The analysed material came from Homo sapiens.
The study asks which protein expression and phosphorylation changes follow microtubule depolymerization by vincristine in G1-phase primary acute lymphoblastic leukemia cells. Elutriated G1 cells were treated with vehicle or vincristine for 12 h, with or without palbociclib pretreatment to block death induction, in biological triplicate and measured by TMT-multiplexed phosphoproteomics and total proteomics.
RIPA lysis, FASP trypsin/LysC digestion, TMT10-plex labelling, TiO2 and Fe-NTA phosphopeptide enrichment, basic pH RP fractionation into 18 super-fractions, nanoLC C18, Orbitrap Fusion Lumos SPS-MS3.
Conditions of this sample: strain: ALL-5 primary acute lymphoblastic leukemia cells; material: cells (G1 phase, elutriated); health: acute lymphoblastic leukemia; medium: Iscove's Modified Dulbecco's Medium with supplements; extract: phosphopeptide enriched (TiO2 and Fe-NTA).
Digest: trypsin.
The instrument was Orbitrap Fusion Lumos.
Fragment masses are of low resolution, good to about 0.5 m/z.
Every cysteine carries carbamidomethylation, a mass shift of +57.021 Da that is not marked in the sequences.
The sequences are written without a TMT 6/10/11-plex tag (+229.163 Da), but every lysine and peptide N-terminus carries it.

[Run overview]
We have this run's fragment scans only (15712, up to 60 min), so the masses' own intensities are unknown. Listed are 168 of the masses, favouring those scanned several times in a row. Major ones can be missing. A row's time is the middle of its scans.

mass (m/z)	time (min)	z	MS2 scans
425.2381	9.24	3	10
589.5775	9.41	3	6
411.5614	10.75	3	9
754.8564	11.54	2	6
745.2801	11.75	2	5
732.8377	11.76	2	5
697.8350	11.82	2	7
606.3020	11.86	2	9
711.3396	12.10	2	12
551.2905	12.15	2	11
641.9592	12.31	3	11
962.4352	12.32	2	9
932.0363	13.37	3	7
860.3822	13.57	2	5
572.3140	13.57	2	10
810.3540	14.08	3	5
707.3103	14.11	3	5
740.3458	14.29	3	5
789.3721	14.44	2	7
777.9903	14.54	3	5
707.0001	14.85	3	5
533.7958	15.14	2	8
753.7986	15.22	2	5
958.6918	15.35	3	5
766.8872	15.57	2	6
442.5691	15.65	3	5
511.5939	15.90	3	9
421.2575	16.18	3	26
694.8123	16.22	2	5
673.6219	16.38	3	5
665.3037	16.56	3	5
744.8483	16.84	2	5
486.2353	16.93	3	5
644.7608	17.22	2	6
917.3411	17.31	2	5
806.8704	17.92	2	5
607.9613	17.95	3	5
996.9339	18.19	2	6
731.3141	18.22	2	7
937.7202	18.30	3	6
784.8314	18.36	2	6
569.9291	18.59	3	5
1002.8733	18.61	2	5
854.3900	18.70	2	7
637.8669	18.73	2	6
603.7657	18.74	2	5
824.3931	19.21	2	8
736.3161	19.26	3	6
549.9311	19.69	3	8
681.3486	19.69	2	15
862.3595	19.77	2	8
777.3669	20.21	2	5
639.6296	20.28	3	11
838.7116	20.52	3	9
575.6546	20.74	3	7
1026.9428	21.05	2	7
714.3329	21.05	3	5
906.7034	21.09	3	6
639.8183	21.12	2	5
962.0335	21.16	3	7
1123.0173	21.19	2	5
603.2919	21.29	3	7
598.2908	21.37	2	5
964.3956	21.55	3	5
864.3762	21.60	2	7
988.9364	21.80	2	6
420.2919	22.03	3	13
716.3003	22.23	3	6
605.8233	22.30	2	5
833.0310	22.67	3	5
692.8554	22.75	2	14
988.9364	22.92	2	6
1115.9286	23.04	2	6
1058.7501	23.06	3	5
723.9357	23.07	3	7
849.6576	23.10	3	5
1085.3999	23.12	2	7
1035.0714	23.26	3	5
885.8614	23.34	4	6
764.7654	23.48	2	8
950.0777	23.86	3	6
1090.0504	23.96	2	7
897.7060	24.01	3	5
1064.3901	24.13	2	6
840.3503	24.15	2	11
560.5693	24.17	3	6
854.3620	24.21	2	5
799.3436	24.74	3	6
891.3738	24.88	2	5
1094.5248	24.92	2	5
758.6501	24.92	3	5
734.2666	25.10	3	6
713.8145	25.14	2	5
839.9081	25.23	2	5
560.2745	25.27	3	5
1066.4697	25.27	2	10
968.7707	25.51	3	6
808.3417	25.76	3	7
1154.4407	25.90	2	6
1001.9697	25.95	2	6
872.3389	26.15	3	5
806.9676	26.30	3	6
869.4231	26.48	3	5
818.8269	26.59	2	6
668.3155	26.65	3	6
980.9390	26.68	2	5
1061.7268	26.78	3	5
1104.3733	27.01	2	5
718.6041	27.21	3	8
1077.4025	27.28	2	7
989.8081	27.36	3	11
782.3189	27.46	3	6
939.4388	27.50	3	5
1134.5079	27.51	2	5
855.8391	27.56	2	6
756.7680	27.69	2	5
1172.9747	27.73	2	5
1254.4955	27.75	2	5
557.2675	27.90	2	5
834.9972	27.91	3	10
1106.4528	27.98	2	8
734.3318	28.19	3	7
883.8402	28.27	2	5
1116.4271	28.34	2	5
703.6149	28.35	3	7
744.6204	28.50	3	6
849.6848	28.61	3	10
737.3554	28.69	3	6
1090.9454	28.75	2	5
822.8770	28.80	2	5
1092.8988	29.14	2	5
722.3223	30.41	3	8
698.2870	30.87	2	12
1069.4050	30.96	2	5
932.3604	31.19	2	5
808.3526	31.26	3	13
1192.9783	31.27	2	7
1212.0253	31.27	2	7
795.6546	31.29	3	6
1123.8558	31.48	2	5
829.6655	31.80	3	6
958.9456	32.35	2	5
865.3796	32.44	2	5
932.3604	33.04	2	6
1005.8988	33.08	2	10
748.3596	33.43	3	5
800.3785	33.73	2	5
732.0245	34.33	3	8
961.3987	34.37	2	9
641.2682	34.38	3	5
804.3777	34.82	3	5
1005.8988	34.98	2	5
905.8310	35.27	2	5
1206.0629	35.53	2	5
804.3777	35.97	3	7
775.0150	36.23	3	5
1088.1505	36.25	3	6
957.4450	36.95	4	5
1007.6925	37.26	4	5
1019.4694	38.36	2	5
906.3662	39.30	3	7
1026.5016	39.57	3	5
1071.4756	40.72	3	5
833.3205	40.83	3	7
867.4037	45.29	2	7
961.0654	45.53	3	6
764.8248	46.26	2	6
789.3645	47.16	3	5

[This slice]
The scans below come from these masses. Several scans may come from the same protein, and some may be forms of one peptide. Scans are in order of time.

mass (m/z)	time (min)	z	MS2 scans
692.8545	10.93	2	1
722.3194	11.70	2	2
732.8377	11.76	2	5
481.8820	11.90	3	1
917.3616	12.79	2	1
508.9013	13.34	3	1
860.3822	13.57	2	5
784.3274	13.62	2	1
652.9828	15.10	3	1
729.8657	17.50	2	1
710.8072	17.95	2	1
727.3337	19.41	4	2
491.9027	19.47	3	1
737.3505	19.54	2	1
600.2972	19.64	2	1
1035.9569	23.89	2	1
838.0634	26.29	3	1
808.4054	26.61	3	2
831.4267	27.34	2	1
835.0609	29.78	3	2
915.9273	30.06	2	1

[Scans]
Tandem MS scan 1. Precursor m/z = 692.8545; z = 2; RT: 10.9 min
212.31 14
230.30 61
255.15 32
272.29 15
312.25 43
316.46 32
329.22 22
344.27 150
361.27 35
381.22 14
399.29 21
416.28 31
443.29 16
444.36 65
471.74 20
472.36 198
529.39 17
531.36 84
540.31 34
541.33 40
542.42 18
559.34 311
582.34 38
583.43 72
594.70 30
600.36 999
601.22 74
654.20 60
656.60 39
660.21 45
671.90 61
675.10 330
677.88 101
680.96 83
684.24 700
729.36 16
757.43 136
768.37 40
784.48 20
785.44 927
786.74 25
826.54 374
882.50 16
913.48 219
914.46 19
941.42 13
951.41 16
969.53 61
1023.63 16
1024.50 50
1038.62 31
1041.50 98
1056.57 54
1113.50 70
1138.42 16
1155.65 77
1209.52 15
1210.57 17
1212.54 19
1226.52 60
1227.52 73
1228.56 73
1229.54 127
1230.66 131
Peaks accounted for:
y3: 329.22
y4: 416.28
y6: 600.36
y8: 826.54
y9: 913.48
y10: 1041.50
b1: 344.27
b2: 472.36
b3: 559.34
b5: 785.44
b6: 882.50
b7: 969.53
b8: 1056.57
b9: 1113.50
y2-17: 255.15
y3-17: 312.25
y4-17: 399.29
y6-18: 582.34
y10-17: 1024.50
b3-18: 541.33
b5-17: 768.37
b8-18: 1038.62
a2: 444.36
a3: 531.36
a5: 757.43
prec-18(2+): 684.24
y6 13C: 601.22
y9 13C: 914.46
Candidates:
1. NQSPEPSSGPR (0.99)

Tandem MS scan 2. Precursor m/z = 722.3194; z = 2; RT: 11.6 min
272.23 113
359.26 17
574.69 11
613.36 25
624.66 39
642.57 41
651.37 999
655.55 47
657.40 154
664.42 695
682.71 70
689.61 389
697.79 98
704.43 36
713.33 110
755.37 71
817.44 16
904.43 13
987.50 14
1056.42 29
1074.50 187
Peaks accounted for:
y2: 272.23
y7: 755.37
b1: 359.26
b5: 689.61
b7: 817.44
b8: 904.43
y7-98: 657.40
b10-98: 1074.50
prec-18(2+): 713.33
Candidates:
1. ESGADGASTS[+79.9663]PR (0.95)

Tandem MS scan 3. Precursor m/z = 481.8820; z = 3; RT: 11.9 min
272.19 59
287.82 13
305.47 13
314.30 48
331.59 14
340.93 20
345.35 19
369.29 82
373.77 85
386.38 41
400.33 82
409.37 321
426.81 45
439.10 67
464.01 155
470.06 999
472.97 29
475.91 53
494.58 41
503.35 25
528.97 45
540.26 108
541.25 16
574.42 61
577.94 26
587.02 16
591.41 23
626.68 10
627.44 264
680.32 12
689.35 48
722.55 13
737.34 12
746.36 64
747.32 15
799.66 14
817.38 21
The same neutral mass as scan 2, in a different charge state and at about the same time. Recurring here: scan 2's b5, b7 and y2.
Peaks accounted for:
y2: 272.19
y3: 439.10
y4: 540.26
y5: 627.44
y5(2+): 314.30
b4: 574.42
b5: 689.35
b6: 746.36
b6(2+): 373.77
b7: 817.38
b7(2+): 409.37
y7-18(2+): 369.29
y8-18(2+): 426.81
b7-18(2+): 400.33
b10-18(2+): 577.94
prec-18(3+): 475.91
y4 13C: 541.25
b6 13C: 747.32
Candidates:
1. ESGADGASTS[+79.9663]PR (0.95)

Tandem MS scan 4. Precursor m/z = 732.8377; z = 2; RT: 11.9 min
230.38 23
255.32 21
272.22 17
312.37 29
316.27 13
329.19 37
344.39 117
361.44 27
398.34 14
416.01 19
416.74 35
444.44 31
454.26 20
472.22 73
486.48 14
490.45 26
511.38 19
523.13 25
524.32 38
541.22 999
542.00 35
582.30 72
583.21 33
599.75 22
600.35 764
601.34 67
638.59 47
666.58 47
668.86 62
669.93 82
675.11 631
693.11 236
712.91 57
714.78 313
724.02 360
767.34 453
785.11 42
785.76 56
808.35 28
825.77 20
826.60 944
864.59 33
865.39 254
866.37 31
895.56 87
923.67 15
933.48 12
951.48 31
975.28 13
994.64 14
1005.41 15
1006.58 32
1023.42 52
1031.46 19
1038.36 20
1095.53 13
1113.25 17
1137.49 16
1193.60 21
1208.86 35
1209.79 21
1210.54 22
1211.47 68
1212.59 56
Relative to scan 1, the neutral mass is about 79.97 Da heavier. Shared peaks include that scan's b1, b2, y3, y6 and y8. Shifted by that mass: that scan's b5 to 865.39, b9 to 1193.60.
Peaks accounted for:
y2: 272.22
y3: 329.19
y6: 600.35
y8: 826.60
b1: 344.39
b2: 472.22
b5: 865.39
b9: 1193.60
y2-17: 255.32
y6-18: 582.30
y8-18: 808.35
y9-98: 895.56
y10-98: 1023.42
b2-18: 454.26
b3-98: 541.22
b4-98: 638.59
b5-98: 767.34
b6-98: 864.59
b7-98: 951.48
b8-98: 1038.36
b9-98: 1095.53
a2: 444.44
prec-18(2+): 724.02
y6-18 13C: 583.21
y6 13C: 601.34
b5 13C: 866.37
Candidates:
1. NQS[+79.9663]PEPSSGPR (0.99)

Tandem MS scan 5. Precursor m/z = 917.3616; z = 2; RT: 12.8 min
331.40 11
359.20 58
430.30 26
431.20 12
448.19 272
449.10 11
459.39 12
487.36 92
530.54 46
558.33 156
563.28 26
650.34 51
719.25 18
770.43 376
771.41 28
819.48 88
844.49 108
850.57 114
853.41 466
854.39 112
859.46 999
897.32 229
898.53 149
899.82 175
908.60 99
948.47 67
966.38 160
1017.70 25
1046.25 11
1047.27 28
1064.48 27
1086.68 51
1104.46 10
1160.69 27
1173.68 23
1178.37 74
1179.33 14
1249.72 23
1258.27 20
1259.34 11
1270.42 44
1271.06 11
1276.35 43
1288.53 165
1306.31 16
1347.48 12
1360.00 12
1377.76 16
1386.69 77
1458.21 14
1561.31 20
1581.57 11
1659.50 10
Peaks accounted for:
y4: 448.19
y5: 563.28
y6: 650.34
y9: 1064.48
y11: 1276.35
b1: 359.20
b2: 487.36
b3: 558.33
b5: 770.43
b10: 1386.69
y4-18: 430.30
y7-98: 719.25
y9-98: 966.38
y9-17: 1047.27
y11-98: 1178.37
b8-98: 1086.68
b9-98: 1173.68
b10-98: 1288.53
a3: 530.54
prec-18(2+): 908.60
y4 13C: 449.10
b5 13C: 771.41
Candidates:
1. EQAPDCSS[+79.9663]SDGSER (0.65)
2. EQAPDCSSS[+79.9663]DGSER (0.20)
3. EQAPDCS[+79.9663]SSDGSER (0.10)

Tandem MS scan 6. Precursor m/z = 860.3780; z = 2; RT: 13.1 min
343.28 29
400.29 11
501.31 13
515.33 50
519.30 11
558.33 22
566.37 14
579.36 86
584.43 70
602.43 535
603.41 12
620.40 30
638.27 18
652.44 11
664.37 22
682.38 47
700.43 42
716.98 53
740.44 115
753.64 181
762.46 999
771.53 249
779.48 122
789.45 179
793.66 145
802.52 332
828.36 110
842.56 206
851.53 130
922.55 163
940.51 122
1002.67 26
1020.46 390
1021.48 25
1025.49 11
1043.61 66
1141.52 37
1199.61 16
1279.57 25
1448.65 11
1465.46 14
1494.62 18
Peaks accounted for:
y3: 343.28
y8: 1020.46
b3: 519.30
b4: 700.43
y8-98: 922.55
y8-18: 1002.67
b2-18: 400.29
b3-18: 501.31
b4-98: 602.43
b4-18: 682.38
b5-18: 779.48
b9-98: 1279.57
prec-18(2+): 851.53
b4-98 13C: 603.41
y8 13C: 1021.48
Candidates:
1. STTT[+79.9663]PPRCS[+79.9663]PAR (0.80)
2. S[+79.9663]TTTPPRCS[+79.9663]PAR (0.05)

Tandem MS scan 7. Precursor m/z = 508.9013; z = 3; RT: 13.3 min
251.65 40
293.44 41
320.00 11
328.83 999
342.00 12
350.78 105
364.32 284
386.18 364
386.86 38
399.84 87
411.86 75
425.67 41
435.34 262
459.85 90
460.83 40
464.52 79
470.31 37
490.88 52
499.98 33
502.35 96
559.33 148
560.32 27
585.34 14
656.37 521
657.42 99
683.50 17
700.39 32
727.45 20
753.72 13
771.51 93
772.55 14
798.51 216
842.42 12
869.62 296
Peaks accounted for:
y4: 502.35
y4(2+): 251.65
y5: 559.33
y6: 656.37
y6(2+): 328.83
y7: 727.45
y7(2+): 364.32
y8: 842.42
b5: 798.51
b5(2+): 399.84
b4-98: 585.34
b5-98: 700.39
b5-98(2+): 350.78
b6-98: 771.51
b6-98(2+): 386.18
y5 13C: 560.32
y6 13C: 657.42
b6-98 13C: 772.55
Candidates:
1. S[+79.9663]QSADAPGPTER (0.60)
2. SQS[+79.9663]ADAPGPTER (0.30)

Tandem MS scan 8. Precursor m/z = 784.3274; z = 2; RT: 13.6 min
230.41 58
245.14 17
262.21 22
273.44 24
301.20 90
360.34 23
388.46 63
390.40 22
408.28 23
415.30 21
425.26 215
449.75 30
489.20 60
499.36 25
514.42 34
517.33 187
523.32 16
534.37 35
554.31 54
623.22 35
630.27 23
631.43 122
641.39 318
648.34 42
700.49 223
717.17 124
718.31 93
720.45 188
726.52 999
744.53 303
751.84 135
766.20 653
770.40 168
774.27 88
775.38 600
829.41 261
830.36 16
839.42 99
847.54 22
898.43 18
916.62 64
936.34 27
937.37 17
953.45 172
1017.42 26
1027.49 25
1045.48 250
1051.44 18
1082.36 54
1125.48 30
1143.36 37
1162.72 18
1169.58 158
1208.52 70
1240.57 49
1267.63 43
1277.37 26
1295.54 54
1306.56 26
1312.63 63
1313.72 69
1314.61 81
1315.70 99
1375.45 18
Peaks accounted for:
y2: 262.21
y3: 425.26
y4: 554.31
y8: 1051.44
y10: 1267.63
b1: 301.20
b3: 517.33
b4: 631.43
b6: 847.54
b8: 1143.36
b9: 1306.56
y2-17: 245.14
y3-17: 408.28
y5-98: 623.22
y7-98: 839.42
y8-98: 953.45
y9-98: 1082.36
y10-98: 1169.58
b3-18: 499.36
b5-18: 700.49
b6-18: 829.41
b7-98: 916.62
b8-98: 1045.48
b8-18: 1125.48
b9-98: 1208.52
b10-98: 1295.54
a2: 360.34
a3: 489.20
prec-18(2+): 775.38
Candidates:
1. ASENSES[+79.9663]EYSR (0.70)
2. ASENS[+79.9663]ESEYSR (0.25)

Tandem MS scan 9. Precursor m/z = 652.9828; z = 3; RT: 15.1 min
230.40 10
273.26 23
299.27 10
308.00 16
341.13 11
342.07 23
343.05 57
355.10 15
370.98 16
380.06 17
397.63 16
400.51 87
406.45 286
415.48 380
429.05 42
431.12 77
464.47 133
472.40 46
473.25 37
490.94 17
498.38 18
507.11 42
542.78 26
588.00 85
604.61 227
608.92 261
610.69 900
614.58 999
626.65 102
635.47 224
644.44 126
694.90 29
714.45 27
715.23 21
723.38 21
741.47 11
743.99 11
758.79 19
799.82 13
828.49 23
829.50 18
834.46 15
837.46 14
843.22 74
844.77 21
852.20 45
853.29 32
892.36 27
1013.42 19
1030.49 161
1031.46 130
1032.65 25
Peaks accounted for:
y4(2+): 273.26
y6(2+): 400.51
y7(2+): 429.05
y8(2+): 464.47
b2: 472.40
b4: 714.45
b5: 828.49
b7: 1030.49
b14-98(2+): 843.22
y11(3+) or y8-98(2+): 415.48
b10-18(2+) or y5-98: 614.58
b7 13C: 1031.46
Candidates:
1. IENQNSDAGSS[+79.9663]TIRR (0.55)
2. IENQNSDAGS[+79.9663]STIRR (0.35)
3. IENQNSDAGSST[+79.9663]IRR (0.10)

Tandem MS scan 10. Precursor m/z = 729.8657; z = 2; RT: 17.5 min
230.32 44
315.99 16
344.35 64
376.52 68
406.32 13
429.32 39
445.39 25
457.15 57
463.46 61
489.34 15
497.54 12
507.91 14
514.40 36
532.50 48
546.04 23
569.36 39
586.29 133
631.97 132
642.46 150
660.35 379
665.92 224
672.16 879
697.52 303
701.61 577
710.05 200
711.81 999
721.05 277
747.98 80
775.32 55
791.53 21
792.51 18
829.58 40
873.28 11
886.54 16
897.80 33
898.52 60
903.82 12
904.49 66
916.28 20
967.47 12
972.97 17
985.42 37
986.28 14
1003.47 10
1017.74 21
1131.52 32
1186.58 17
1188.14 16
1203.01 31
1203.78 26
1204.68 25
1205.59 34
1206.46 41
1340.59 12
Peaks accounted for:
y1: 376.52
y2: 463.46
b1: 344.35
b3: 586.29
b4: 701.61
b5: 829.58
y2-18: 445.39
y3-98: 532.50
y4-98: 660.35
y6-98: 904.49
y7-98: 1017.74
b3-17: 569.36
b6-98: 898.52
a2: 429.32
prec-18(2+): 721.05
Candidates:
1. NLEDQS[+79.9663]SK (0.85)
2. NLEDQSS[+79.9663]K (0.15)

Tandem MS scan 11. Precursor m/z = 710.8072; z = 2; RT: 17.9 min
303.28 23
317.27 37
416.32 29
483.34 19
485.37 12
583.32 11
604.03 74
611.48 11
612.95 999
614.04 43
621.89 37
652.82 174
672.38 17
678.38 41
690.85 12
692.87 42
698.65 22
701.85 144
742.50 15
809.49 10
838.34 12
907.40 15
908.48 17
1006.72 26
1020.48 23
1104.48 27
Peaks accounted for:
y3: 303.28
y4: 416.32
y9: 1104.48
b1: 317.27
y5-98: 485.37
y7-98: 742.50
b3-98: 483.34
b4-98: 611.48
b6-98: 907.40
b7-98: 1020.48
prec-18(2+): 701.85
Candidates:
1. SPS[+79.9663]QES[+79.9663]IGAR (0.90)
2. S[+79.9663]PSQES[+79.9663]IGAR (0.05)

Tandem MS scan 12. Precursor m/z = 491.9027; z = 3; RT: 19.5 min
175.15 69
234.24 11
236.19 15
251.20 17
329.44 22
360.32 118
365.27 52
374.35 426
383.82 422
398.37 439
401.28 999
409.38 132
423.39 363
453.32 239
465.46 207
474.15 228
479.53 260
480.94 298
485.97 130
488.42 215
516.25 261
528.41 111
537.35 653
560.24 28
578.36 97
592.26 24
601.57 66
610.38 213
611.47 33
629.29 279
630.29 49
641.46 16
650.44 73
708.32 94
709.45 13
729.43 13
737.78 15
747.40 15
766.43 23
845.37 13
Peaks accounted for:
y1: 175.15
y3: 401.28
y4: 516.25
y5: 629.29
y6: 766.43
y6(2+): 383.82
b1: 329.44
b4: 708.32
b5: 845.37
b5(2+): 423.39
b6(2+): 479.53
b7(2+): 537.35
b9(2+): 650.44
y8-18(2+): 480.94
b2-98: 398.37
b4-98: 610.38
b5-98: 747.40
b5-98(2+): 374.35
b7-98(2+): 488.42
b7-18(2+): 528.41
b9-98(2+): 601.57
prec-18(3+): 485.97
b4-98 13C: 611.47
y5 13C: 630.29
b4 13C: 709.45
Candidates:
1. VS[+79.9663]PDHLDPER (0.99)

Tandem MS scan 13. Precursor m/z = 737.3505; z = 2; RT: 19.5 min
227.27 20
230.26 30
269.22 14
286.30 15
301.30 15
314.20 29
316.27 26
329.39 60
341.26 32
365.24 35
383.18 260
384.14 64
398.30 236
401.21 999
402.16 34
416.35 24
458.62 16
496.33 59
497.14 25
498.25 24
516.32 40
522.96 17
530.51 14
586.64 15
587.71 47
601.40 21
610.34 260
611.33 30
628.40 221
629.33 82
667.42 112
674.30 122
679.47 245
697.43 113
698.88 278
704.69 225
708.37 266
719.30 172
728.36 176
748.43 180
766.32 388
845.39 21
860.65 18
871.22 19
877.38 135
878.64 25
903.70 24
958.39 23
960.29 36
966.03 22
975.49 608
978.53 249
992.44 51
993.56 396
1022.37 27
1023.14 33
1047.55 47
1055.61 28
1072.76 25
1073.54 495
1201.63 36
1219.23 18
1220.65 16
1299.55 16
Same neutral mass as scan 12, in a different charge state and at about the same time. Shared peaks include scan 12's b1, b4, b5, y3, y4, y5 and y6.
Peaks accounted for:
y3: 401.21
y4: 516.32
y5: 629.33
y6: 766.32
y8: 978.53
b1: 329.39
b2: 496.33
b4: 708.37
b5: 845.39
b6: 958.39
b7: 1073.54
b9: 1299.55
y3-18: 383.18
y6-18: 748.43
y9-98: 1047.55
b2-98: 398.30
b4-98: 610.34
b6-98: 860.65
b7-98: 975.49
b7-18: 1055.61
b8-98: 1072.76
b9-98: 1201.63
b9-98(2+): 601.40
a1: 301.30
prec-18(2+): 728.36
y3-18 13C: 384.14
y3 13C: 402.16
b2 13C: 497.14
Candidates:
1. VS[+79.9663]PDHLDPER (0.99)

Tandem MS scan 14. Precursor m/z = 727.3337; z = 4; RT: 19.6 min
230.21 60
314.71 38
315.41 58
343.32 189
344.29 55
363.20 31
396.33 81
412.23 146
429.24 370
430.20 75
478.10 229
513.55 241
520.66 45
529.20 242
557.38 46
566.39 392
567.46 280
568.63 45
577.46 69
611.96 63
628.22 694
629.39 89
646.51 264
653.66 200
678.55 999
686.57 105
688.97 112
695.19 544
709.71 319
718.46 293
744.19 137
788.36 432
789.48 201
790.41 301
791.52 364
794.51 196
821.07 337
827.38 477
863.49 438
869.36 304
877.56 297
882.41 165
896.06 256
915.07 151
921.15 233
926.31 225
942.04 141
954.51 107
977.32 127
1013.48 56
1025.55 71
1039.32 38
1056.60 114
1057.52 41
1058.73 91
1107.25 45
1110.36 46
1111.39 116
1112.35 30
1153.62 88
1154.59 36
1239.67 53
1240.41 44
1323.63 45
Peaks accounted for:
y4: 429.24
y10: 1056.60
y13(2+): 695.19
y16(2+): 877.56
y18(2+): 977.32
y19(2+): 1058.73
b3: 557.38
b4: 628.22
b5: 791.52
b6: 954.51
b7: 1025.55
b7(2+): 513.55
b8: 1153.62
b14(2+): 926.31
y4-17: 412.23
b10-98: 1323.63
a3 or y10(2+): 529.20
y4 13C: 430.20
b4 13C: 629.39
y10 13C: 1057.52
b8 13C: 1154.59
Candidates:
1. QQAAYYAQTS[+79.9663]PQGM[+15.9949]PQHPPAPQGQ (0.90)
2. QQAAYYAQT[+79.9663]SPQGM[+15.9949]PQHPPAPQGQ (0.10)

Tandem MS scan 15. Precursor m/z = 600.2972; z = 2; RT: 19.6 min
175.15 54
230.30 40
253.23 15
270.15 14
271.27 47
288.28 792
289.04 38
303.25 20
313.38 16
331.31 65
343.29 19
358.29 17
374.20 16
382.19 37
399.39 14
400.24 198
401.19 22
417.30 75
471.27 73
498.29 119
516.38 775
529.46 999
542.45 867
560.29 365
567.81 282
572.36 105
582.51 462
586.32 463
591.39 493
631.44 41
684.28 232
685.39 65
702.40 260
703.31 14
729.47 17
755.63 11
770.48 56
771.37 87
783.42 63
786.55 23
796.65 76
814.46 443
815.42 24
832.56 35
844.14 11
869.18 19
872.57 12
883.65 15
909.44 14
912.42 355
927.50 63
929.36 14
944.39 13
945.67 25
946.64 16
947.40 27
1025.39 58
Peaks accounted for:
y1: 175.15
y2: 288.28
y3: 417.30
y4: 516.38
y5: 631.44
y6: 702.40
b1: 331.31
b2: 498.29
b4: 684.28
b5: 783.42
b6: 912.42
b7: 1025.39
y2-17: 271.27
y7-98: 771.37
b3-98: 471.27
b4-98: 586.32
b6-98: 814.46
b7-98: 927.50
a1: 303.25
b2-98 or y3-17: 400.24
prec-18(2+): 591.39
y6 13C: 703.31
b6-98 13C: 815.42
Candidates:
1. TS[+79.9663]ADVEIR (0.98)

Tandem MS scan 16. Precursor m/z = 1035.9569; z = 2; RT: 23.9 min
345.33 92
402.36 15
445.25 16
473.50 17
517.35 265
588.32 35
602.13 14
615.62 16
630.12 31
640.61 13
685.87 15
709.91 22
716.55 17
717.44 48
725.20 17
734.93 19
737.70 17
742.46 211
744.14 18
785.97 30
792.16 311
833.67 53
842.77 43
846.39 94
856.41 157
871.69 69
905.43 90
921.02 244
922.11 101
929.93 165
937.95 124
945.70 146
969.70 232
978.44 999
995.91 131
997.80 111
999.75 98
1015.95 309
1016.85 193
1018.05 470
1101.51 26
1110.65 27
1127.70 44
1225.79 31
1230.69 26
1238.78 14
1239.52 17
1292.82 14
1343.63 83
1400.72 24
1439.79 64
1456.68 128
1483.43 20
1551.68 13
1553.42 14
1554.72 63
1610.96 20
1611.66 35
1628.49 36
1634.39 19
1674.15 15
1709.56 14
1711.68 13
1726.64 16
Peaks accounted for:
y10: 1225.79
y13: 1554.72
b1: 345.33
b3: 517.35
b4: 588.32
b5: 717.44
b6: 846.39
b7: 945.70
b8: 1101.51
b9: 1230.69
b10: 1343.63
b11: 1400.72
b14(2+): 905.43
y6-98: 630.12
y10-98: 1127.70
y13-98: 1456.68
b13-98(2+): 792.16
b14-98(2+): 856.41
b15-98(2+): 921.02
y12(2+) or b12-98(2+): 742.46
Candidates:
1. DGDAEEVRELGT[+79.9663]VEEN (0.99)

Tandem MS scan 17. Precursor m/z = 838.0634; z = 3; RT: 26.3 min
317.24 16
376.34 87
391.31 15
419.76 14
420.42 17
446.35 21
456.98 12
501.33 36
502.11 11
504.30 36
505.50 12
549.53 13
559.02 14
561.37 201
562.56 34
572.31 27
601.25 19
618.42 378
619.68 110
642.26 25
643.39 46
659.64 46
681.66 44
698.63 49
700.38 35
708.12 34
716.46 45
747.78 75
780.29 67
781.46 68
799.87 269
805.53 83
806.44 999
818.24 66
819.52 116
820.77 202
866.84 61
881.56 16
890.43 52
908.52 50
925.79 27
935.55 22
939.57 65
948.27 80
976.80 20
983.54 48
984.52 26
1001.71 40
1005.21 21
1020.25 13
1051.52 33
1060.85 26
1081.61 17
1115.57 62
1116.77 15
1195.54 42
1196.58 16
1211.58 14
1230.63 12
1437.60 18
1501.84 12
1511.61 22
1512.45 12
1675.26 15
Peaks accounted for:
y1: 376.34
y2: 504.30
y3: 561.37
y4: 618.42
y5: 781.46
y7(2+): 501.33
y9: 1230.63
y10(2+): 659.64
y11(2+): 716.46
y15(2+): 935.55
b4: 572.31
b5: 643.39
b6: 700.38
b10: 1195.54
b13: 1511.61
b18(2+): 1005.21
prec-98(3+): 805.53
y2 13C: 505.50
y3 13C: 562.56
b10 13C: 1196.58
b13 13C: 1512.45
Candidates:
1. IGGDAGT[+79.9663]SLNSNDYGYGGQK (0.50)
2. IGGDAGTS[+79.9663]LNSNDYGYGGQK (0.45)

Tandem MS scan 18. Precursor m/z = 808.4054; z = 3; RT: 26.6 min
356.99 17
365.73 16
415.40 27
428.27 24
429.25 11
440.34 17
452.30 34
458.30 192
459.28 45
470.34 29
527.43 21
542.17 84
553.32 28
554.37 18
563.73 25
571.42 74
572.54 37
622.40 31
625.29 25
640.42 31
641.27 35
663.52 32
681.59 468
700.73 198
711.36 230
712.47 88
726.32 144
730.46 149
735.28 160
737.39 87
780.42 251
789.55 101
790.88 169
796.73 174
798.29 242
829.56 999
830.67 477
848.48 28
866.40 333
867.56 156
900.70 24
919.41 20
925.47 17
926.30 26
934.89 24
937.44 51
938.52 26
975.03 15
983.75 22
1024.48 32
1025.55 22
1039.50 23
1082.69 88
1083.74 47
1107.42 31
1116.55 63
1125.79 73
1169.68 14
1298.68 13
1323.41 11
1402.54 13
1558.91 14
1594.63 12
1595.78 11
Peaks accounted for:
y4: 458.30
y5: 625.29
y8: 866.40
y9: 937.44
y10: 1024.48
y11(2+): 563.73
b6: 730.46
b7: 829.56
b10: 1082.69
b10(2+): 542.17
b11: 1169.68
b12: 1298.68
y5-98: 527.43
y7-98: 681.59
y8-18: 848.48
y11-18: 1107.42
y13-98(2+): 622.40
y17-98: 1595.78
b13(2+) or y15-98(2+): 700.73
b14-18(2+) or b14-17(2+): 735.28
y16(2+) or y17-98(2+): 798.29
y4 13C: 459.28
b7 13C: 830.67
y8 13C: 867.56
y9 13C: 938.52
y10 13C: 1025.55
b10 13C: 1083.74
Candidates:
1. GAASTLVPGVSETSASPGS[+79.9663]PSVR (0.90)

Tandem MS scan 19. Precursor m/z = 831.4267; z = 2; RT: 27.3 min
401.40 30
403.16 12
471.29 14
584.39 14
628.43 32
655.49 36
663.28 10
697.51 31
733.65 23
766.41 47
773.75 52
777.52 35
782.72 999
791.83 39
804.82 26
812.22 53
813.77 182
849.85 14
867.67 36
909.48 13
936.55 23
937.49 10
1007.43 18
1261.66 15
Peaks accounted for:
y3: 401.40
y6: 628.43
b3: 584.39
b4: 655.49
b6: 867.67
b10: 1261.66
y7-98: 697.51
y9-98: 909.48
b7-98: 936.55
prec-98(2+): 782.72
b7-98 13C: 937.49
Candidates:
1. IQIAPDS[+79.9663]GGLPER (0.99)

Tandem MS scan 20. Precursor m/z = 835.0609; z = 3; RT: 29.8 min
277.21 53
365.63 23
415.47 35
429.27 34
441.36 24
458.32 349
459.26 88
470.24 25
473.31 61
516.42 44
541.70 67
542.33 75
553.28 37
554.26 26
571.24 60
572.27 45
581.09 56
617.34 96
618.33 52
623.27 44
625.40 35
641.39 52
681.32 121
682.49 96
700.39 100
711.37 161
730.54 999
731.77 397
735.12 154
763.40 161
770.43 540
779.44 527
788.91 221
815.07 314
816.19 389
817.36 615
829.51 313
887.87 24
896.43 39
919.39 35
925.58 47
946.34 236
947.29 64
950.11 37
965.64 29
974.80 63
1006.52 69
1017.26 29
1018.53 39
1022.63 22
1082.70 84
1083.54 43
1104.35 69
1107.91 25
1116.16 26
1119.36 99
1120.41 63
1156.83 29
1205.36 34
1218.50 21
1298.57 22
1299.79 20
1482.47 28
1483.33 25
Compared with scan 18, the neutral mass is about 79.97 Da heavier. The peaks in common include that scan's b6, b7, b10, y4 and y5. Shifted by that mass: scan 18's y8 to 946.34, y10 to 1104.35.
Peaks accounted for:
y4: 458.32
y5: 625.40
y8: 946.34
y10: 1104.35
y11: 1205.36
y13(2+): 711.37
b3: 429.27
b4: 516.42
b5: 617.34
b6: 730.54
b7: 829.51
b10: 1082.70
b13(2+): 700.39
y4-17: 441.36
y7-98: 681.32
y9-98: 919.39
y10-98: 1006.52
y16-98(2+): 788.91
b9-18: 965.64
b14-18(2+): 735.12
b15-18(2+): 770.43
y7 or b15(2+): 779.44
y4 13C: 459.26
y8 13C: 947.29
b10 13C: 1083.54
Candidates:
1. GAASTLVPGVSETSAS[+79.9663]PGS[+79.9663]PSVR (0.95)

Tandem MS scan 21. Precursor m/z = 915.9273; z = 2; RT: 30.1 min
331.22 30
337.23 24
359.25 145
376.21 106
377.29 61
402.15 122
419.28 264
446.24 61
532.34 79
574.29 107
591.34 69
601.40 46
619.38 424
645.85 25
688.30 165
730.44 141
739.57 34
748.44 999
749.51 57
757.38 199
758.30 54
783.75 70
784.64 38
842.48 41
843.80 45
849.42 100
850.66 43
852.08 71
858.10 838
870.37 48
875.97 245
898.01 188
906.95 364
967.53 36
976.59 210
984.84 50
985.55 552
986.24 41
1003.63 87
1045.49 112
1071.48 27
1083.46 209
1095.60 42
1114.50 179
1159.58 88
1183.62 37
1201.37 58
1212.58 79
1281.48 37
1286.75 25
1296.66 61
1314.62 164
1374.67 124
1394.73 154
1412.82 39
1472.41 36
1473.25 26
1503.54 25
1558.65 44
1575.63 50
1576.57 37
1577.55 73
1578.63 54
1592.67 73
Peaks accounted for:
y3: 419.28
y4: 532.34
y5: 619.38
y6: 748.44
y8: 976.59
b1: 359.25
b2: 446.24
b3: 574.29
b4: 688.30
b7: 1083.46
b8: 1212.58
y3-17: 402.15
y5-18: 601.40
y6-18: 730.44
y9-98: 1045.49
y10-98: 1159.58
y12-98: 1374.67
b5-98: 757.38
b6-98: 870.37
b7-98: 985.55
b8-98: 1114.50
b9-18: 1281.48
b10-98: 1314.62
b10-18: 1394.73
b12-98: 1558.65
a1: 331.22
prec-18(2+): 906.95
y6 13C: 749.51
b5-98 13C: 758.30
Candidates:
1. ESQNS[+79.9663]LDESLPFR (0.99)

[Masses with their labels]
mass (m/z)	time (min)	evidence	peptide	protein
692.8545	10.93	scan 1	NQSPEPSSGPR	RFTN1
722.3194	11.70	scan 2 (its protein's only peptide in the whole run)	ESGADGASTS[+79.9663]PR	TADA3 (rests on one peptide)
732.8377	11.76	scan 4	NQS[+79.9663]PEPSSGPR	RFTN1
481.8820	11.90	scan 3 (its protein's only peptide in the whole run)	ESGADGASTS[+79.9663]PR	TADA3 (rests on one peptide)
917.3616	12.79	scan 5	EQAPDCSS[+79.9663]SDGSER (site uncertain)	NEDD9
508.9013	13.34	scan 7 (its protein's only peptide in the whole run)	S[+79.9663]QSADAPGPTER (site uncertain)	HOMER3 (rests on one peptide)
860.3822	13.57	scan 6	STTT[+79.9663]PPRCS[+79.9663]PAR (site uncertain)	SRCAP
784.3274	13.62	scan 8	ASENSES[+79.9663]EYSR (site uncertain)	RPAP2
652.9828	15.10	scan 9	IENQNSDAGSS[+79.9663]TIRR (site uncertain)	ZFYVE26
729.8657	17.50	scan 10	NLEDQS[+79.9663]SK (site uncertain)	RFTN1
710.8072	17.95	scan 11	SPS[+79.9663]QES[+79.9663]IGAR (site uncertain)	CASKIN2
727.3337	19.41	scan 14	QQAAYYAQTS[+79.9663]PQGM[+15.9949]PQHPPAPQGQ (site uncertain)	FUBP1
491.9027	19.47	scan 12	VS[+79.9663]PDHLDPER	ZFYVE26
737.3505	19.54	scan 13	VS[+79.9663]PDHLDPER	ZFYVE26
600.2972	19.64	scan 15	TS[+79.9663]ADVEIR	SRCAP
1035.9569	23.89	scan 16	DGDAEEVRELGT[+79.9663]VEEN	RFTN1
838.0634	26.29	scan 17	IGGDAGT[+79.9663]SLNSNDYGYGGQK (site uncertain)	FUBP1
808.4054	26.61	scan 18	GAASTLVPGVSETSASPGS[+79.9663]PSVR	SRCAP
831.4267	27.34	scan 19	IQIAPDS[+79.9663]GGLPER	FUBP1
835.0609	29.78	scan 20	GAASTLVPGVSETSAS[+79.9663]PGS[+79.9663]PSVR	SRCAP
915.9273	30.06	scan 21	ESQNS[+79.9663]LDESLPFR	RPAP2

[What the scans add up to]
- Scans 1, 4, 10 and 16: 3 peptides of Raftlin (RFTN1, Q14699). These scans cover residues 218-228, 480-487 and 563-578 of its 578 residues.
- Scans 6, 15, 18 and 20: 3 peptides of Helicase SRCAP (SRCAP, Q6ZRS2). These scans cover residues 2422-2433, 2724-2731 and 2772-2794 of its 3230 residues.
- Scans 8 and 21: 2 peptides of Putative RNA polymerase II subunit B1 CTD phosphatase RPAP2 (RPAP2, Q8IXW5). These scans cover residues 311-321 and 425-437 of its 612 residues.
- Scans 9, 12 and 13: 2 peptides of Zinc finger FYVE domain-containing protein 26 (ZFYVE26, Q68DK2). These scans cover residues 296-305 and 887-901 of its 2539 residues.
- Scans 14, 17 and 19: 3 peptides of Far upstream element-binding protein 1 (FUBP1, Q96AE4). These scans cover residues 45-64, 134-146 and 621-644 of its 644 residues.